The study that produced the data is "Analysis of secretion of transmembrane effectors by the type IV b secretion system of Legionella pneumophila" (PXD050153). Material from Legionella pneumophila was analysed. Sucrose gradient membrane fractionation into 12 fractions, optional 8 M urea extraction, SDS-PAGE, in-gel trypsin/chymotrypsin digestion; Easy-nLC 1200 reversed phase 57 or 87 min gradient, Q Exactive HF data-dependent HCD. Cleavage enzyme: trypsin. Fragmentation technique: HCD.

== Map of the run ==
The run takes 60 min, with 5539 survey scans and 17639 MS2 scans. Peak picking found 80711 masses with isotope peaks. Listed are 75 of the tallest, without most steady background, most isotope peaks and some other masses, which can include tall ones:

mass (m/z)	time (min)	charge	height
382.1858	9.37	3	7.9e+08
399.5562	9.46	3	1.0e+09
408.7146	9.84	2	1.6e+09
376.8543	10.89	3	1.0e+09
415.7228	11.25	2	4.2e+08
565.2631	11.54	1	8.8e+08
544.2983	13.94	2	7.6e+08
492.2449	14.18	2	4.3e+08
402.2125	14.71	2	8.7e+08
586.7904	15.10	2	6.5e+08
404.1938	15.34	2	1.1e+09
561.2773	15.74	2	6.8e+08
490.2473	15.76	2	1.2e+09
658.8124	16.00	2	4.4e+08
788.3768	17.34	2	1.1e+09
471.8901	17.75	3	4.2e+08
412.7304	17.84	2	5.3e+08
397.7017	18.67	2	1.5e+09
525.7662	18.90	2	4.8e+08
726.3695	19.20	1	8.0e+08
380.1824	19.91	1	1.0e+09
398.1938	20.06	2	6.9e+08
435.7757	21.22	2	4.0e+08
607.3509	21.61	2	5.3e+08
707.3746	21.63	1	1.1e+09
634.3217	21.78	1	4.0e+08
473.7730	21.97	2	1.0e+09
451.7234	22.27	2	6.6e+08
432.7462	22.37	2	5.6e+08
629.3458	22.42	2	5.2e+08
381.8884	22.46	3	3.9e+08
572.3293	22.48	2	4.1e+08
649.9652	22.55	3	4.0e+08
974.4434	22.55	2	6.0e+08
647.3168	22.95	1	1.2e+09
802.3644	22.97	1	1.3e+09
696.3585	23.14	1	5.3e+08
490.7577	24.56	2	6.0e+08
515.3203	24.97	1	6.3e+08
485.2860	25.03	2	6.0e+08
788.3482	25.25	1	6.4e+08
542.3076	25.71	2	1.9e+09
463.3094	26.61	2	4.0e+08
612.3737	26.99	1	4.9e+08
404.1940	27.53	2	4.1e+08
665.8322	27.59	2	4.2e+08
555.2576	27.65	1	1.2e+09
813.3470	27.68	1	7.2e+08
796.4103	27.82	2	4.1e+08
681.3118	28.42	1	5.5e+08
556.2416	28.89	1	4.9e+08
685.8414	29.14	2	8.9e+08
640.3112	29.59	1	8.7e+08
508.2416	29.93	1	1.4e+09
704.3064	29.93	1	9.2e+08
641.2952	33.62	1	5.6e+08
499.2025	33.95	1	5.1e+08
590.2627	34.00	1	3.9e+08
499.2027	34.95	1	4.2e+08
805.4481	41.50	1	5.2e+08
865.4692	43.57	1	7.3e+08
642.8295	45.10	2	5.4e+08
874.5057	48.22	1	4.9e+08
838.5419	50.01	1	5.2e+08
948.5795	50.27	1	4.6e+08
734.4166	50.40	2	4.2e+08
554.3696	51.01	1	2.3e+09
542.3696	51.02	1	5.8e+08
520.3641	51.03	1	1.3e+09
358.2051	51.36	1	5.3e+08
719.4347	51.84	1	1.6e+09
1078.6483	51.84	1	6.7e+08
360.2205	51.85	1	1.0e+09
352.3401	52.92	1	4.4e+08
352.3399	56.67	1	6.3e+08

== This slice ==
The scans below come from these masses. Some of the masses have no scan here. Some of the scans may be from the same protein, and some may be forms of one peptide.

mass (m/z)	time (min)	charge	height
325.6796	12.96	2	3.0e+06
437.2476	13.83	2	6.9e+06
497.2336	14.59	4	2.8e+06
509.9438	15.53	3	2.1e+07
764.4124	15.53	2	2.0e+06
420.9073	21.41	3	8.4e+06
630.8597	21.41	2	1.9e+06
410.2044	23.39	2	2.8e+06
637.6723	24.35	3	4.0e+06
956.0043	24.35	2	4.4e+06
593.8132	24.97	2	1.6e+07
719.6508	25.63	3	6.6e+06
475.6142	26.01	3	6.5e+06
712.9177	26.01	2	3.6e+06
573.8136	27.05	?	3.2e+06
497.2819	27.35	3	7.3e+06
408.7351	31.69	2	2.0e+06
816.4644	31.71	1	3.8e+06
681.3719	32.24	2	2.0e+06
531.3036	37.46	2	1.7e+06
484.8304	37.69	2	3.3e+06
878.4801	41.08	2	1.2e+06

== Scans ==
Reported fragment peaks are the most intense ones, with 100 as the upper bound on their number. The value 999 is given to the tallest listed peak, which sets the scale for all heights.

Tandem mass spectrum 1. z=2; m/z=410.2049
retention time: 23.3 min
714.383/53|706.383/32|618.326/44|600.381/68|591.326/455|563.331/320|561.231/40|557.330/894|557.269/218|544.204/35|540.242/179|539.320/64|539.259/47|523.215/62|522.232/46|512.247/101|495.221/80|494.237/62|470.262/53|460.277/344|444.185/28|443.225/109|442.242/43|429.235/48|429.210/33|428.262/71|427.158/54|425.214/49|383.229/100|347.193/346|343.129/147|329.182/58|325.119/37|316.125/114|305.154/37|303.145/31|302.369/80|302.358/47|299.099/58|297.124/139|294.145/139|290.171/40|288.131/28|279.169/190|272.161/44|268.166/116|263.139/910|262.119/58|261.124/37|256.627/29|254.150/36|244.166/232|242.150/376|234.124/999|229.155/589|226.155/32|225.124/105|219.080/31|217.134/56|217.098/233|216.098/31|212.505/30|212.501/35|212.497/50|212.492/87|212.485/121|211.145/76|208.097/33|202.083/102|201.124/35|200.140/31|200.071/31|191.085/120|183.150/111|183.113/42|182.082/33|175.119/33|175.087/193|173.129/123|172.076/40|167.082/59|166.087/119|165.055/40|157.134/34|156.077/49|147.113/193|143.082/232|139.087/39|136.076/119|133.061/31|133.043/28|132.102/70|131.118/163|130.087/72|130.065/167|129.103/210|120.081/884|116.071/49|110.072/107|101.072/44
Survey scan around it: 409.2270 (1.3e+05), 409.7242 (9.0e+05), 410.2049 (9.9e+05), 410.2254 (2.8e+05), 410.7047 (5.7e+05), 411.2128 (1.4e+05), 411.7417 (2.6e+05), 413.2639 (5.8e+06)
Ions assigned: y1 166.087, y2 263.139, b2 242.150, b3 329.182, b4 443.225, b5 557.269, y5-NH3 561.231, b2-NH3 225.124, b4-H2O 425.214, b5-H2O 539.259, b5-NH3 540.242, SNN internal 316.125, QSNN internal 444.185, Imm-Q 101.072, Imm-F 120.081
Proposed sequence: LQSNNPF, probability 95%
From: Do family serine endopeptidase (JBJ86_02010, A0AAN5PFR8)

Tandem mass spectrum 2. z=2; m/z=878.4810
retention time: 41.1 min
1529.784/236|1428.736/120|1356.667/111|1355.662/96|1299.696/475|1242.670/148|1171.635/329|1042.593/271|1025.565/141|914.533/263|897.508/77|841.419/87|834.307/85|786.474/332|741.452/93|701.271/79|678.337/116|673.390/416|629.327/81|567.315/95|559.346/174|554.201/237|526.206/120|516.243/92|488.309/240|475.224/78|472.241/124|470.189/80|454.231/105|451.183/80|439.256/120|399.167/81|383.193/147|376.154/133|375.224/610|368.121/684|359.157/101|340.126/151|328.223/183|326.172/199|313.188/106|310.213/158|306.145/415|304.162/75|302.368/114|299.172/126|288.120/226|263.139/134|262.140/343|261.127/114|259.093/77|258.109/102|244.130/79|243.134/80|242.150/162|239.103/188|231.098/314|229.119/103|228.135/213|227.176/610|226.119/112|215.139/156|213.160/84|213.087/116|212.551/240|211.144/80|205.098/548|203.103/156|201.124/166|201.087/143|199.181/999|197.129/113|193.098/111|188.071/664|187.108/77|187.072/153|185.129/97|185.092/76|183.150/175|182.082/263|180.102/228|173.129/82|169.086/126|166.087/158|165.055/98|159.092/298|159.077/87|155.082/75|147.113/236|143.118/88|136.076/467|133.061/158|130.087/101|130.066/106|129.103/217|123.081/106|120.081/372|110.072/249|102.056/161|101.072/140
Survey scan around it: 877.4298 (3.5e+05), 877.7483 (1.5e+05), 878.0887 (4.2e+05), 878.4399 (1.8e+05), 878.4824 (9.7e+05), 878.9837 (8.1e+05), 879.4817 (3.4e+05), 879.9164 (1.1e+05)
Ions assigned: y1 147.113, y2 262.140, y3 375.224, y4 488.309, y5 559.346, y6 673.390, y7 786.474, y8 914.533, y9 1042.593, y10 1171.635, y11 1242.670, y12 1299.696, y13 1428.736, y14 1529.784, b2 227.176, b3 328.223, y1-H2O 129.103, y1-NH3 130.087, y2-H2O 244.130, y8-NH3 897.508, y9-NH3 1025.565, b3-H2O 310.213, b4-H2O 439.256, b6-H2O 567.315, a2 199.181, EGA internal 258.109, TEG internal 288.120, INA internal 299.172, TEGA internal 359.157, Imm-Q 101.072, Imm-E 102.056
Proposed sequence: LITEGAEQQINAILDK, probability 99%
From: Uncharacterized protein (JBJ86_13510, A0AAN5PL70)

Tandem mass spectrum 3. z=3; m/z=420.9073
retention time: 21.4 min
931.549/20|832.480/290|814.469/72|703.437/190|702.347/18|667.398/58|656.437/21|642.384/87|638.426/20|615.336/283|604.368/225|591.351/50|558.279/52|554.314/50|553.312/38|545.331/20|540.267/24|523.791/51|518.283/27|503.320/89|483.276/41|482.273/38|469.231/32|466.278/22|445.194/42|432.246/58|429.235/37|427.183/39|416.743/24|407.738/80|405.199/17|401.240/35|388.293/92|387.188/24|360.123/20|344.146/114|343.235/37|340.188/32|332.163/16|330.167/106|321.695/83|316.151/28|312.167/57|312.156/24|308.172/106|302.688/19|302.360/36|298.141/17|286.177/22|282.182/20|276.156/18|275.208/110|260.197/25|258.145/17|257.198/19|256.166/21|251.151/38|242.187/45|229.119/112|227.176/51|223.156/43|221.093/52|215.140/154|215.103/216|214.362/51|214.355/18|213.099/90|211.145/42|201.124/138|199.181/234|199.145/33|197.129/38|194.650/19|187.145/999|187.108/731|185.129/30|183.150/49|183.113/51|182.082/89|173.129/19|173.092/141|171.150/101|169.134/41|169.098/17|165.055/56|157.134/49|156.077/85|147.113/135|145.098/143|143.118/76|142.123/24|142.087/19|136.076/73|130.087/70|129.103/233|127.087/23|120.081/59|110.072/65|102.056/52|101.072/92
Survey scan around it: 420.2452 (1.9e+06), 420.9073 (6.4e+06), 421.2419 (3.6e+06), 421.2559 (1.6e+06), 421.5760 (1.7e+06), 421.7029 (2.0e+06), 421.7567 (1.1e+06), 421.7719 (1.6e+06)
Ions assigned: y1 147.113, y2 275.208, y3 388.293, y3(2+) 194.650, y4 503.320, y5 604.368, y5(2+) 302.688, y6 703.437, y7 832.480, y7(2+) 416.743, y8 931.549, y8(2+) 466.278, y9(2+) 523.791, b2 215.140, b3 330.167, b4 429.235, b5 558.279, y1-H2O 129.103, y1-NH3 130.087, y2-H2O 257.198, y7-H2O 814.469, y7-H2O(2+) 407.738, b2-H2O 197.129, b3-H2O 312.156, b5-H2O 540.267, a2 187.145, a4 401.240, VTD-H2O internal 298.141, VTD internal 316.151, DVE internal 344.146, EVTD internal 445.194, Imm-E 102.056
Proposed sequence: TLDVEVTDIKK, probability 99%
From: Do family serine endopeptidase (JBJ86_02010, A0AAN5PFR8)

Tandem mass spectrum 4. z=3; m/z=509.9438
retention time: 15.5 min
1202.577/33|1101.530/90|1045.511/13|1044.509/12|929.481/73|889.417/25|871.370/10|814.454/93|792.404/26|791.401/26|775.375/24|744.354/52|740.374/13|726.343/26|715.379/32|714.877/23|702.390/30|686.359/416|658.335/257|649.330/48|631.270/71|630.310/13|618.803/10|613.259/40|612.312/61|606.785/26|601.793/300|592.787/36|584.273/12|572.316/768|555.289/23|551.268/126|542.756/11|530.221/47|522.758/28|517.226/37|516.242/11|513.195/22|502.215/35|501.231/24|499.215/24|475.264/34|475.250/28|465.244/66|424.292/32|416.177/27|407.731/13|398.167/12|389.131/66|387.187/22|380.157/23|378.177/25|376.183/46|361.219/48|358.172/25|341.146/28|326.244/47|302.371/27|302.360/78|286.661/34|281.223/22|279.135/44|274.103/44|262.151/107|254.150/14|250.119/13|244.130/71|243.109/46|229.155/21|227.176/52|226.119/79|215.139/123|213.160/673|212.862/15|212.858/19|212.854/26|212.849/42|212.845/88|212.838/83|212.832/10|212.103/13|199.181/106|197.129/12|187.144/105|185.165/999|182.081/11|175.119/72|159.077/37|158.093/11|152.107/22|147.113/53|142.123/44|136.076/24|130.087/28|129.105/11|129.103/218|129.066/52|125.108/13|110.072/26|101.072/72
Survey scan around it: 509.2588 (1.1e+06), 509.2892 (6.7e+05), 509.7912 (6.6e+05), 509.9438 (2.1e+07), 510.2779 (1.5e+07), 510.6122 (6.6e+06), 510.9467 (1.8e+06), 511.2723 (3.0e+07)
Ions assigned: y1 175.119, y2 262.151, y3 361.219, y4 475.264, y5 572.316, y5(2+) 286.661, y6 686.359, y7 814.454, y7(2+) 407.731, y8 929.481, y8(2+) 465.244, y9 1044.509, y9(2+) 522.758, y10 1101.530, y10(2+) 551.268, y11 1202.577, y11(2+) 601.793, y12(2+) 658.335, y13(2+) 714.877, b2 213.160, b3 326.244, y1-NH3 158.093, y5-NH3 555.289, y10-NH3(2+) 542.756, y11-H2O(2+) 592.787, y12-H2O(2+) 649.330, a2 185.165, TG internal 159.077, LT-CO internal 187.144, LT-H2O internal 197.129, LL-CO internal 199.181, NP internal 212.103, LT internal 215.139, LL internal 227.176, DK internal 244.130, TGD internal 274.103, DKN internal 358.172, LTGD internal 387.187, TGDD internal 389.131, GDDK internal 416.177, y13(2+) M+1 715.379, y9 M+1 1045.511
Proposed sequence: VLLTGDDKNPNVSR, probability 99%
From: NADH-quinone oxidoreductase subunit M (nuoM, A0A128Z7E7)

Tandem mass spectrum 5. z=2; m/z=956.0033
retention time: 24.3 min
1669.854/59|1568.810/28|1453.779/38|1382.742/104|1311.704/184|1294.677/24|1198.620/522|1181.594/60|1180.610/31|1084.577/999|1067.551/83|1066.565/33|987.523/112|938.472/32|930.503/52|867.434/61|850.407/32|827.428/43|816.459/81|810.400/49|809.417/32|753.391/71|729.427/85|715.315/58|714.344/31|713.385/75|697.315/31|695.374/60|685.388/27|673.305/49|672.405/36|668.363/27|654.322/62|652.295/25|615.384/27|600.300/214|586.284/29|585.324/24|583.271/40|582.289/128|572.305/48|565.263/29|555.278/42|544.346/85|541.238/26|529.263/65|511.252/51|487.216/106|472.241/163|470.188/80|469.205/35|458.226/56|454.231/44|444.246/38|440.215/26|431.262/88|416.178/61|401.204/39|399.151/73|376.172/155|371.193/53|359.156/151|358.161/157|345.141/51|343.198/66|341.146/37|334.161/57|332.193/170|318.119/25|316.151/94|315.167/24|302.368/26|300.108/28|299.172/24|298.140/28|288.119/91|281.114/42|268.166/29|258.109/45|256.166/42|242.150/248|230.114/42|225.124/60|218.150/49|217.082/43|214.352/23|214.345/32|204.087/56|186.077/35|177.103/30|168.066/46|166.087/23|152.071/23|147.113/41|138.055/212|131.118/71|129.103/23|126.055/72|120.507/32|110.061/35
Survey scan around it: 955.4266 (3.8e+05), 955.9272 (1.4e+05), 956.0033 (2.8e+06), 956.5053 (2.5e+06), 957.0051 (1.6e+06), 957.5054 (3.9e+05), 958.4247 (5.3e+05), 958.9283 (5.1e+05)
Ions assigned: y1 147.113, y2 218.150, y3 332.193, y4 431.262, y5 544.346, y6 615.384, y7 672.405, y8 729.427, y9 816.459, y10 930.503, y11 987.523, y12 1084.577, y13 1198.620, y14 1311.704, y15 1382.742, y16 1453.779, y17 1568.810, y18 1669.854, b2 242.150, b3 343.198, b4 458.226, b5 529.263, b6 600.300, b7 713.385, b8 827.428, y1-H2O 129.103, y3-NH3 315.167, y12-H2O 1066.565, y12-NH3 1067.551, y13-H2O 1180.610, y13-NH3 1181.594, y14-NH3 1294.677, b2-NH3 225.124, b4-H2O 440.215, b5-H2O 511.252, b6-H2O 582.289, b6-NH3 583.271, b7-H2O 695.374, b8-H2O 809.417, b8-NH3 810.400, a6 572.305, a7 685.388, TD internal 217.082, QT internal 230.114, AAI internal 256.166, DAA internal 258.109, TDA internal 288.119, AIN internal 299.172, QTD internal 345.141, TDAA internal 359.156, DAAI internal 371.193, QTDA internal 416.178
Proposed sequence: IQTDAAINPGNSGGALVNAK, probability 99%
From: Do family serine endopeptidase (JBJ86_02010, A0AAN5PFR8)

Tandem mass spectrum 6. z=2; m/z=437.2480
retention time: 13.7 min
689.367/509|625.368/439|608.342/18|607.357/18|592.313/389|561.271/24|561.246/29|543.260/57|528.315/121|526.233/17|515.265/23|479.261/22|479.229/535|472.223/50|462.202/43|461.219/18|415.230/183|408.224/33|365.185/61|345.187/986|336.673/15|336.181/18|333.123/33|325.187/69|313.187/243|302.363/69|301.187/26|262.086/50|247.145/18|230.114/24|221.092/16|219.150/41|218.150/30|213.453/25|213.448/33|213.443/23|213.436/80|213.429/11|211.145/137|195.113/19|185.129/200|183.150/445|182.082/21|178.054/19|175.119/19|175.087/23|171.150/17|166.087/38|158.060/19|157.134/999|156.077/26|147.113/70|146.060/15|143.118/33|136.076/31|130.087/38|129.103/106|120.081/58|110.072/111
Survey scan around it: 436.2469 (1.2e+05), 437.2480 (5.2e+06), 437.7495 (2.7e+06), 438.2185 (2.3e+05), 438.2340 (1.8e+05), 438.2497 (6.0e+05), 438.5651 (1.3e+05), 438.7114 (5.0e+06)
Ions assigned: y1 147.113, y2 218.150, y3 365.185, y4 479.229, y5 592.313, y6 689.367, y6(2+) 345.187, b2 185.129, y1-H2O 129.103, y1-NH3 130.087, y3-CH4SO 301.187, y4-CH4SO 415.230, y4-H2O 461.219, y4-NH3 462.202, y5-CH4SO 528.315, y6-CH4SO 625.368, y6-CH4SO(2+) 313.187, y6-NH3(2+) 336.673, a2 157.134, IP-CO internal 183.150, IP internal 211.145, NM[Oxidation] internal 262.086, PIN internal 325.187, NM[Oxidation]A internal 333.123, PINM[Oxidation] internal 472.223, PINM[Oxidation]A internal 543.260
Proposed sequence: AIPINM[Oxidation]AK, probability 99%
From: Do family serine endopeptidase (JBJ86_02010, A0AAN5PFR8)

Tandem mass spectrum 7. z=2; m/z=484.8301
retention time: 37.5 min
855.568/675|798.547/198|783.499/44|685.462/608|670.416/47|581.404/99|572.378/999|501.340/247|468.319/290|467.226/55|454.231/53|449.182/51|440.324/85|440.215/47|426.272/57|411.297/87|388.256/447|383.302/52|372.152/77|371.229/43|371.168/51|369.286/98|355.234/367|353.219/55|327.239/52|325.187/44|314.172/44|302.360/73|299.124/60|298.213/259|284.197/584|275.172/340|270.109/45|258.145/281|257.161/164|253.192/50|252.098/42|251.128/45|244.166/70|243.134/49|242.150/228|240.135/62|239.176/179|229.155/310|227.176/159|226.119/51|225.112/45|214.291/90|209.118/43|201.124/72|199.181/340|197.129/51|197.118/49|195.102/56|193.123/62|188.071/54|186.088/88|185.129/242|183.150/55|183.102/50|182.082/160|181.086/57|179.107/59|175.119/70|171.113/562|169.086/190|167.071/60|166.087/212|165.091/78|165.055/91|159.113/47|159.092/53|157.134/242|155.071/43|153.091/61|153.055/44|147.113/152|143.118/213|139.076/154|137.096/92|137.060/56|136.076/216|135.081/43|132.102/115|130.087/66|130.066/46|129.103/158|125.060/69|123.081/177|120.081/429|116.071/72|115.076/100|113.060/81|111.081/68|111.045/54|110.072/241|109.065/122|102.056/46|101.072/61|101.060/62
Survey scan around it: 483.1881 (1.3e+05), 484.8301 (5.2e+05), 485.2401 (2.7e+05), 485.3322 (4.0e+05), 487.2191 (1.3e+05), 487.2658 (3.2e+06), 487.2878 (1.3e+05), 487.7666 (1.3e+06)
Ions assigned: y1 147.113, y2 275.172, y3 388.256, y4 501.340, y5 572.378, y6 685.462, y7 798.547, y8 855.568, b2 171.113, b3 284.197, b5 468.319, b6 581.404, y1-H2O 129.103, y1-NH3 130.087, y2-H2O 257.161, y2-NH3 258.145, y3-NH3 371.229, a2 143.118, a5 440.324, IA-CO internal 157.134, IA internal 185.129, LI-CO internal 199.181, LI internal 227.176, IQ internal 242.150, LIA internal 298.213, IIQ internal 355.234, LIAI internal 411.297, AIIQ internal 426.272, Imm-Q 101.072
Proposed sequence: IGLIAIIQK, probability 99%
From: NADH-quinone oxidoreductase subunit M (nuoM, A0A128Z7E7)

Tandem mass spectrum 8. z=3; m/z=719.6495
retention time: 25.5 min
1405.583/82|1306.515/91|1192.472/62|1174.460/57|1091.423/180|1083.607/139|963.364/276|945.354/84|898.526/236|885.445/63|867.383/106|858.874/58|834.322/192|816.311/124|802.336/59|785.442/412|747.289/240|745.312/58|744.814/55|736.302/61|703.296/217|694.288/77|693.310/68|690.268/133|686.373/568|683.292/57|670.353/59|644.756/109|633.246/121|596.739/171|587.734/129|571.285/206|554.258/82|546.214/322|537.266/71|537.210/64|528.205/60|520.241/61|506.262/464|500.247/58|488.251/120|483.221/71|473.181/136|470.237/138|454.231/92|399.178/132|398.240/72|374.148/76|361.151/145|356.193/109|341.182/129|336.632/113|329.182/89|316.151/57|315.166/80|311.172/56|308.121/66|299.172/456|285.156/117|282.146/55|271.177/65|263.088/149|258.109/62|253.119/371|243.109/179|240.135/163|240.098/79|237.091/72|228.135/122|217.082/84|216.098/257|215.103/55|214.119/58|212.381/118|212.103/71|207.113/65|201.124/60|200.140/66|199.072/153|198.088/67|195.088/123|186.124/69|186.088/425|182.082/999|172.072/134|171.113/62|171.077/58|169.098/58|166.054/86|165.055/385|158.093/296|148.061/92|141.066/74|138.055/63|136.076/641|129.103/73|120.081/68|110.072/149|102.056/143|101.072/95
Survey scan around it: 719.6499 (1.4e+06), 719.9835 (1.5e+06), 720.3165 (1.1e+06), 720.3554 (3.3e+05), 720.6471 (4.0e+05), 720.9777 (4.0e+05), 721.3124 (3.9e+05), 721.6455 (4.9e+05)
Ions assigned: -
Proposed sequence: not identified

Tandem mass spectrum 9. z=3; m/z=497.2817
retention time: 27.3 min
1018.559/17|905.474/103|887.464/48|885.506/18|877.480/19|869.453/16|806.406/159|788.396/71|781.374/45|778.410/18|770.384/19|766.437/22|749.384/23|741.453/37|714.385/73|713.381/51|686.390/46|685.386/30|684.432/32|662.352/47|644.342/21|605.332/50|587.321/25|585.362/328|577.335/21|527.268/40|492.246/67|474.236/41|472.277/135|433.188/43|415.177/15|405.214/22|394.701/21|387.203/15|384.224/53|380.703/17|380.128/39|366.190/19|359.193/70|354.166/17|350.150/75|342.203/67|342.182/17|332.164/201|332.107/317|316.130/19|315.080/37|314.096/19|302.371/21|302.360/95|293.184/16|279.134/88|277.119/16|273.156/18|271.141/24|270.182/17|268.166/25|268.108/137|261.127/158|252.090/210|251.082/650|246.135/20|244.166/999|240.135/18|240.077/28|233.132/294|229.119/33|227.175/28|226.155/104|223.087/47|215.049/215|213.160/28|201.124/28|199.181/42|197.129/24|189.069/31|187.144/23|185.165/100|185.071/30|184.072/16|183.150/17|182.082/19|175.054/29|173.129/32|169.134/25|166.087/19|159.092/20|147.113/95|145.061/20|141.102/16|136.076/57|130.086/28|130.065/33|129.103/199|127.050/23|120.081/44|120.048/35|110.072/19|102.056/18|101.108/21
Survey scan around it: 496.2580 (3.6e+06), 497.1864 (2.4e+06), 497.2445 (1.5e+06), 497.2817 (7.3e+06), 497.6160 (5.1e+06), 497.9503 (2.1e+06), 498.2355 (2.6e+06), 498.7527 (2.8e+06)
Ions assigned: y1 147.113, y2 244.166, y3 359.193, y4 472.277, y5 585.362, y5(2+) 293.184, y6 684.432, y7 741.453, y9 885.506, b3 405.214, b4 492.246, b5 605.332, b6 662.352, b7 749.384, b8 806.406, b9 905.474, b10 1018.559, y1-H2O 129.103, y1-NH3 130.086, y2-H2O 226.155, b3-H2O 387.203, b4-H2O 474.236, b5-H2O 587.321, b6-H2O 644.342, b7-H2O(2+) 366.190, b8-H2O 788.396, b8-H2O(2+) 394.701, b9-H2O 887.464, a1 101.108, a5 577.335, a8 778.410, a9 877.480, GVI internal 270.182, IID internal 342.203, Imm-E 102.056, Imm-F 120.081
Proposed sequence: KFESIGSGVIIDPK, probability 99%
From: Do family serine endopeptidase (JBJ86_02010, A0AAN5PFR8)

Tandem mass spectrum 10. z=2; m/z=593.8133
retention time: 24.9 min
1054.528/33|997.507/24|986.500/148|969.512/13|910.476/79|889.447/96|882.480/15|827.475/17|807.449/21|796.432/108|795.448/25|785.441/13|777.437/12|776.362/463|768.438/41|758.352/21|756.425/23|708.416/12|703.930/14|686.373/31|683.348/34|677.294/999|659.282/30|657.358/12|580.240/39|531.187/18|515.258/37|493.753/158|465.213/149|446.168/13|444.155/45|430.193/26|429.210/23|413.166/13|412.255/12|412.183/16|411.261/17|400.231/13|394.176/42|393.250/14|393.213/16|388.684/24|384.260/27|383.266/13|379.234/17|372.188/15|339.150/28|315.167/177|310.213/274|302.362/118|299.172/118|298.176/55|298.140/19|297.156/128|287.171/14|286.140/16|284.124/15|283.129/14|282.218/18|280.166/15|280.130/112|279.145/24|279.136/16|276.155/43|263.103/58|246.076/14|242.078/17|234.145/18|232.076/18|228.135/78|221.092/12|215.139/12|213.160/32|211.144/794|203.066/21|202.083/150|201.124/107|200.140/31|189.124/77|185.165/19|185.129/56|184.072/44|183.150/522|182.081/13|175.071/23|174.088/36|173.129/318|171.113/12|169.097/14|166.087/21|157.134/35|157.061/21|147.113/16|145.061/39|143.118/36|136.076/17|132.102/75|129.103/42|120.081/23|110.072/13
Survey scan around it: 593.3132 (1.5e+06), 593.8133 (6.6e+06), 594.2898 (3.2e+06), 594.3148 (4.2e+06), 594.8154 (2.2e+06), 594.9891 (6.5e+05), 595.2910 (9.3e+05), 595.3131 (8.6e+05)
Ions assigned: y1 147.113, y2 234.145, y3 394.176, y4 465.213, y5 580.240, y6 677.294, y6(2+) 339.150, y7 776.362, y7(2+) 388.684, y8 889.447, y9 986.500, y9(2+) 493.753, b2 201.124, b3 298.176, b4 411.261, y1-H2O 129.103, y6-H2O 659.282, y7-H2O 758.352, b3-H2O 280.166, b4-H2O 393.250, a2 173.129, a4 383.266, PDA internal 284.124, PIV internal 310.213, PDAC[Carbamidomethyl] internal 444.155, PDAC[Carbamidomethyl]S internal 531.187
Proposed sequence: SLPIVPDAC[Carbamidomethyl]SK, probability 99%
From: NADH-quinone oxidoreductase subunit M (nuoM, A0A128Z7E7)

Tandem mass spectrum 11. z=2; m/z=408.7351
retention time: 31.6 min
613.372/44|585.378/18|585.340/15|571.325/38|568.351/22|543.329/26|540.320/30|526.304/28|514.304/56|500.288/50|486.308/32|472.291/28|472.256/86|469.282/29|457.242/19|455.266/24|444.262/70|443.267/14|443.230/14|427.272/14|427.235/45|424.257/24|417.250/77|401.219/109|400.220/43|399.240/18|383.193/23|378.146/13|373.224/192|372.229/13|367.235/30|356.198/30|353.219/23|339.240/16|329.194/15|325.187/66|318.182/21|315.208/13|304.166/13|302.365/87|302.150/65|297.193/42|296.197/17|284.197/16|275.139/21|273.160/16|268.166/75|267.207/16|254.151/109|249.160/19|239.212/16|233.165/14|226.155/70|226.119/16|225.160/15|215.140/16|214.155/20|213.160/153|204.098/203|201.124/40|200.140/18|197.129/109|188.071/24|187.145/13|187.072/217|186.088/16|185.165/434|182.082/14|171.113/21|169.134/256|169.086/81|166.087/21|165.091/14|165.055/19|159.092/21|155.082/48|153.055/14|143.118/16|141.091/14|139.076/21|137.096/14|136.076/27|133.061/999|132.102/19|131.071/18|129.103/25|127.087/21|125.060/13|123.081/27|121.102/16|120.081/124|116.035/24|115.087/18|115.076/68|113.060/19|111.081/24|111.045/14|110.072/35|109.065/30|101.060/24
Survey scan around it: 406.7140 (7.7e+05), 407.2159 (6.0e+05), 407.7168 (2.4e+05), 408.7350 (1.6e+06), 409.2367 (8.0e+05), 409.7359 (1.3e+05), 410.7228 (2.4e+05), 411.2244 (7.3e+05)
Ions assigned: y1 133.061, y2 204.098, y4 400.220, y5 457.242, b2 213.160, b4 417.250, b5 514.304, b6 613.372, y1-NH3 116.035, y2-H2O 186.088, y2-NH3 187.072, y4-NH3 383.193, b4-H2O 399.240, a2 185.165, a5 486.308, a6 585.378, GP-CO internal 127.087, VA-CO internal 143.118, GP internal 155.082, PV-CO internal 169.134, VA internal 171.113, PV internal 197.129, GPV internal 254.151, PVA internal 268.166, FGP internal 302.150, IFG internal 318.182, GPVA internal 325.187, FGPV internal 401.219, Imm-F 120.081
Proposed sequence: VIFGPVAN, probability 99%
From: NADH-quinone oxidoreductase subunit M (nuoM, A0A128Z7E7)

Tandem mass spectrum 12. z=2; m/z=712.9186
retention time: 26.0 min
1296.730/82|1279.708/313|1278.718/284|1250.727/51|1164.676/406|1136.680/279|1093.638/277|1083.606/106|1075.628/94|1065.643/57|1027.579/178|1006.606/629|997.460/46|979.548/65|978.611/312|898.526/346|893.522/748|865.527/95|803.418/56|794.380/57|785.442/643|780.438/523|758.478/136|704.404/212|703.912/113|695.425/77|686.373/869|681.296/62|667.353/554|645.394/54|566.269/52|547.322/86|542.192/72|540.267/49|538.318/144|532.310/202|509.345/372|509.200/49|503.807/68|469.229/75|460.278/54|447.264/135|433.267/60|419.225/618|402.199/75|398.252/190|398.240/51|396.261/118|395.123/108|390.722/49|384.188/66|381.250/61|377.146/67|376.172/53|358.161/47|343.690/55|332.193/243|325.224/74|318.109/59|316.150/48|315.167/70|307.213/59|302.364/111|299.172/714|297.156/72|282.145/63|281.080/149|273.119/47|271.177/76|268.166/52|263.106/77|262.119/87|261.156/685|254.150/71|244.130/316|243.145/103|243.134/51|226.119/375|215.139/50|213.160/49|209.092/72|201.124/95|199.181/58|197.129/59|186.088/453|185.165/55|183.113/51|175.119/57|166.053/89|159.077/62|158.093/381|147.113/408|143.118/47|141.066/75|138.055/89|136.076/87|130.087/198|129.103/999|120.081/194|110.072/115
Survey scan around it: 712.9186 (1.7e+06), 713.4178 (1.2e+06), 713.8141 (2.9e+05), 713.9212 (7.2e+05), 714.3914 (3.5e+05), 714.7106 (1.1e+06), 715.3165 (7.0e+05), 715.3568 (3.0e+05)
Ions assigned: y1 147.113, y2 261.156, y3 332.193, y4 419.225, y5 532.310, y6 645.394, y7 758.478, y10 1027.579, b4 398.252, b7 667.353, b8 780.438, b8(2+) 390.722, b9 893.522, b9(2+) 447.264, b10 1006.606, b10(2+) 503.807, b11 1093.638, b11(2+) 547.322, b12 1164.676, b13 1278.718, y1-H2O 129.103, y1-NH3 130.087, y2-H2O 243.145, y2-NH3 244.130, y3-NH3 315.167, y4-NH3 402.199, b11-H2O 1075.628, b11-H2O(2+) 538.318, a9 865.527, a10 978.611, a11 1065.643, a12 1136.680, a13 1250.727, p-H2O(2+) 703.912, p-NH3(2+) 704.404, SA-H2O internal 141.066, AN-CO internal 158.093, SA internal 159.077, IS-H2O internal 183.113, AN internal 186.088, IS internal 201.124, SAN internal 273.119
Proposed sequence: AGLRPGDIIISANK, probability 99%
From: Do family serine endopeptidase (JBJ86_02010, A0AAN5PFR8)

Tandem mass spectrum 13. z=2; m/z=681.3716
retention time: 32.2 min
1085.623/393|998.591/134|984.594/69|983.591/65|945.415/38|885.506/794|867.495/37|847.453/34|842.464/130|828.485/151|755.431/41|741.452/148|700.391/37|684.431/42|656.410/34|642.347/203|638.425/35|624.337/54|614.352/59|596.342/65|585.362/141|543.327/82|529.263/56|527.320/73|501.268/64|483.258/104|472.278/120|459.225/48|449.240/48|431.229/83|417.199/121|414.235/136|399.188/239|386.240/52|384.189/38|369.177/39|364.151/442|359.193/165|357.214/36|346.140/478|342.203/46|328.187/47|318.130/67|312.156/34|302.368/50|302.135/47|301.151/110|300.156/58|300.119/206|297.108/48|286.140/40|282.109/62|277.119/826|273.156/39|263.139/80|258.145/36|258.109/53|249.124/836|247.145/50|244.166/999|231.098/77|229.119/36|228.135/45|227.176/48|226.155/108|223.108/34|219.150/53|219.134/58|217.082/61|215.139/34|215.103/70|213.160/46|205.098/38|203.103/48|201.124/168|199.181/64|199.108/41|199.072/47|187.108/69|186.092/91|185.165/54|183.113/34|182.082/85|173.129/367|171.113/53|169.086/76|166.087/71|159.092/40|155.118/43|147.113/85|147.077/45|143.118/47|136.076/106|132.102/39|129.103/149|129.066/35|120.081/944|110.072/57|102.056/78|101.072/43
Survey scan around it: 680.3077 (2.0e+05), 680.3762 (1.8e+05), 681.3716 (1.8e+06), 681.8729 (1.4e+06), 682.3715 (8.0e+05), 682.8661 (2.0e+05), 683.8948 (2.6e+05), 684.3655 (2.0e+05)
Relative to scan 9, this peptide measures about 128.09 Da lighter. The peaks in common include that scan's y1, y2, y3, y4, y5, y6, y7 and y9. Shifted by that mass: that scan's b3 to 277.119 (b2 here), b4 to 364.151 (b3 here).
Ions assigned: y1 147.113, y2 244.166, y3 359.193, y4 472.278, y5 585.362, y6 684.431, y7 741.452, y8 828.485, y9 885.506, y10 998.591, y11 1085.623, b2 277.119, b3 364.151, y1-H2O 129.103, y2-H2O 226.155, y9-H2O 867.495, b3-H2O 346.140, b4-H2O 459.225, a2 249.124, IG-CO internal 143.118, IG internal 171.113, SI-CO internal 173.129, SI-H2O internal 183.113, VI-CO internal 185.165, ES-H2O internal 199.072, II-CO internal 199.181, SI internal 201.124, VI internal 213.160, ES internal 217.082, II internal 227.176, ID internal 229.119, SIG internal 258.145, GSGV internal 301.151, IID internal 342.203, SGVI internal 357.214, Imm-E 102.056, Imm-F 120.081
Proposed sequence: FESIGSGVIIDPK, probability 99%
From: Do family serine endopeptidase (JBJ86_02010, A0AAN5PFR8)

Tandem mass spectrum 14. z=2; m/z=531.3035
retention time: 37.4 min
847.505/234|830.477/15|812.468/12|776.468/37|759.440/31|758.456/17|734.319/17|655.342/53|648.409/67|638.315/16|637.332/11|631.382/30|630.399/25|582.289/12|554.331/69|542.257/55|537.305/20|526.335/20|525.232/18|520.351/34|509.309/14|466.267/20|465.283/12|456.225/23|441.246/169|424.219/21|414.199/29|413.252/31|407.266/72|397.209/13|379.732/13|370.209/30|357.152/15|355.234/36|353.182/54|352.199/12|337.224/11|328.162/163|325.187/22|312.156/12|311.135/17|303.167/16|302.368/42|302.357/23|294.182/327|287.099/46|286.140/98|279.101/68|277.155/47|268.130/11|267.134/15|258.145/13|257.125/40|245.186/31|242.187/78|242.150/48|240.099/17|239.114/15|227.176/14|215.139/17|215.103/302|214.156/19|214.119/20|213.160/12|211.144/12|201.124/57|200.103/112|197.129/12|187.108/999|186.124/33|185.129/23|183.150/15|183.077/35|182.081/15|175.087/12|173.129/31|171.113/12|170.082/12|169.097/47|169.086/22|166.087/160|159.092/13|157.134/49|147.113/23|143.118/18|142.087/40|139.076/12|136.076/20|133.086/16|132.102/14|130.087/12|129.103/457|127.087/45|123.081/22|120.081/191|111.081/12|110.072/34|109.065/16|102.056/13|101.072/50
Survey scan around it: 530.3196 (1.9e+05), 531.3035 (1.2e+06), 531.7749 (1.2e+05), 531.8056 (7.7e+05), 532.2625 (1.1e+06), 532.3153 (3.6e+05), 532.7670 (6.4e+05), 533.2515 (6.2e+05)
Ions assigned: y1 166.087, y2 294.182, y3 407.266, y4 520.351, y5 648.409, y6 776.468, y7 847.505, b2 215.103, b3 286.140, b4 414.199, b5 542.257, b6 655.342, y2-NH3 277.155, y5-NH3 631.382, y6-NH3 759.440, y7-NH3 830.477, b3-H2O 268.130, b5-NH3 525.232, b6-H2O 637.332, b6-NH3 638.315, a2 187.108, a3 258.145, VA-CO internal 143.118, VA internal 171.113, AQ internal 200.103, QI-CO internal 214.156, II internal 227.176, QI internal 242.150, IK internal 242.187, QQ internal 257.125, AQQ internal 328.162, QII internal 355.234, QQI internal 370.209, AQQI internal 441.246, Imm-Q 101.072, Imm-F 120.081
Proposed sequence: DVAQQIIKF, probability 99%
From: Do family serine endopeptidase (JBJ86_02010, A0AAN5PFR8)

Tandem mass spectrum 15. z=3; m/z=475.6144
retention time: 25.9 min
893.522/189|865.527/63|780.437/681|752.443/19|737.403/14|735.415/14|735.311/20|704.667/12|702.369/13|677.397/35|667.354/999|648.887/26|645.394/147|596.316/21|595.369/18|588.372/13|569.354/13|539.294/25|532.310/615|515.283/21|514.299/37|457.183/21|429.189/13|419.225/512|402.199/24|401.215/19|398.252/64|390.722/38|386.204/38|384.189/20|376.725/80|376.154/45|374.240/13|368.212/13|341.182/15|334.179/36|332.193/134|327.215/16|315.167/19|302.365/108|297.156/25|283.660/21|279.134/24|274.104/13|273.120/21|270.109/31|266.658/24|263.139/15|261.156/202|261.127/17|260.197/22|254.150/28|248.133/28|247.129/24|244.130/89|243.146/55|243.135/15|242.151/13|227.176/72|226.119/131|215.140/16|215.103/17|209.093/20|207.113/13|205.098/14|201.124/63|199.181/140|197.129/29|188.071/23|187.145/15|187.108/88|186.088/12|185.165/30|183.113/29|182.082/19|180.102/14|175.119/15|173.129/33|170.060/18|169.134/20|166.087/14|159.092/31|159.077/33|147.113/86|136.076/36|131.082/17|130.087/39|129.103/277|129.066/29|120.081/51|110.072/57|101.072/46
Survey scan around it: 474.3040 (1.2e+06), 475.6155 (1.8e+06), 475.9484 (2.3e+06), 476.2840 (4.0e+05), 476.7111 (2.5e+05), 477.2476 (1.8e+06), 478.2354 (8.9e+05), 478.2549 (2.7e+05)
The same neutral mass as scan 12, at another charge and at about the same time. The peaks in common include that scan's b8(2+), b9, y1, y2, y3, y4, y5 and y6.
Ions assigned: y1 147.113, y2 261.156, y2(2+) 131.082, y3 332.193, y4 419.225, y5 532.310, y5(2+) 266.658, y6 645.394, y10(2+) 514.299, y12(2+) 648.887, y13(2+) 677.397, b2 129.066, b3 242.151, b4 398.252, b7 667.354, b7(2+) 334.179, b8 780.437, b8(2+) 390.722, b9 893.522, y1-H2O 129.103, y1-NH3 130.087, y2-H2O 243.146, y2-NH3 244.130, y3-NH3 315.167, y4-H2O 401.215, y4-NH3 402.199, y5-NH3 515.283, a2 101.072, a8 752.443, a9 865.527, SA internal 159.077, IS-CO internal 173.129, IS-H2O internal 183.113, AN internal 186.088, II-CO internal 199.181, IS internal 201.124, II internal 227.176, PGD internal 270.109, SAN internal 273.120, GLR internal 327.215, ISAN internal 386.204
Proposed sequence: AGLRPGDIIISANK, probability 99%
From: Do family serine endopeptidase (JBJ86_02010, A0AAN5PFR8)

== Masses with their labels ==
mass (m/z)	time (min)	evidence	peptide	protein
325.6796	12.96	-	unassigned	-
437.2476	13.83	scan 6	AIPINM[Oxidation]AK	Do family serine endopeptidase (A0AAN5PFR8)
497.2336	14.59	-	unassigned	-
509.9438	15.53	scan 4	VLLTGDDKNPNVSR	nuoM
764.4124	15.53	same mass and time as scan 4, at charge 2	VLLTGDDKNPNVSR	nuoM
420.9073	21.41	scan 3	TLDVEVTDIKK	Do family serine endopeptidase (A0AAN5PFR8)
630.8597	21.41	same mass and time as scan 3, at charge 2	TLDVEVTDIKK	Do family serine endopeptidase (A0AAN5PFR8)
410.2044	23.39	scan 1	LQSNNPF	Do family serine endopeptidase (A0AAN5PFR8)
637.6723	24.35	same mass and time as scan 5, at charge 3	IQTDAAINPGNSGGALVNAK	Do family serine endopeptidase (A0AAN5PFR8)
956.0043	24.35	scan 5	IQTDAAINPGNSGGALVNAK	Do family serine endopeptidase (A0AAN5PFR8)
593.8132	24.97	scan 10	SLPIVPDAC[Carbamidomethyl]SK	nuoM
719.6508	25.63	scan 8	unassigned	-
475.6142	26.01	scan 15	AGLRPGDIIISANK	Do family serine endopeptidase (A0AAN5PFR8)
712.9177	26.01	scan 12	AGLRPGDIIISANK	Do family serine endopeptidase (A0AAN5PFR8)
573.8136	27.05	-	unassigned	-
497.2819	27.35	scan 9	KFESIGSGVIIDPK	Do family serine endopeptidase (A0AAN5PFR8)
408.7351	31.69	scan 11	VIFGPVAN	nuoM
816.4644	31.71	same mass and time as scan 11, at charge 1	VIFGPVAN	nuoM
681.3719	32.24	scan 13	FESIGSGVIIDPK	Do family serine endopeptidase (A0AAN5PFR8)
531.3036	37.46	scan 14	DVAQQIIKF	Do family serine endopeptidase (A0AAN5PFR8)
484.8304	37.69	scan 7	IGLIAIIQK	nuoM
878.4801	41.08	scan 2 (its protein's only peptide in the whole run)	LITEGAEQQINAILDK	Uncharacterized protein (A0AAN5PL70) (rests on one peptide)

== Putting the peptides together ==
- Scans 1, 3, 5, 6, 9, 12, 13, 14 and 15: 8 peptides of Do family serine endopeptidase (JBJ86_02010, A0AAN5PFR8). These scans cover residues 89-102, 209-228, 251-267, 360-370, 375-381 and 417-430 of its 466 residues.
- Scans 4, 7, 10 and 11: 4 peptides of NADH-quinone oxidoreductase subunit M (nuoM, A0A128Z7E7). These scans cover residues 19-32, 261-271, 287-295 and 440-447 of its 501 residues.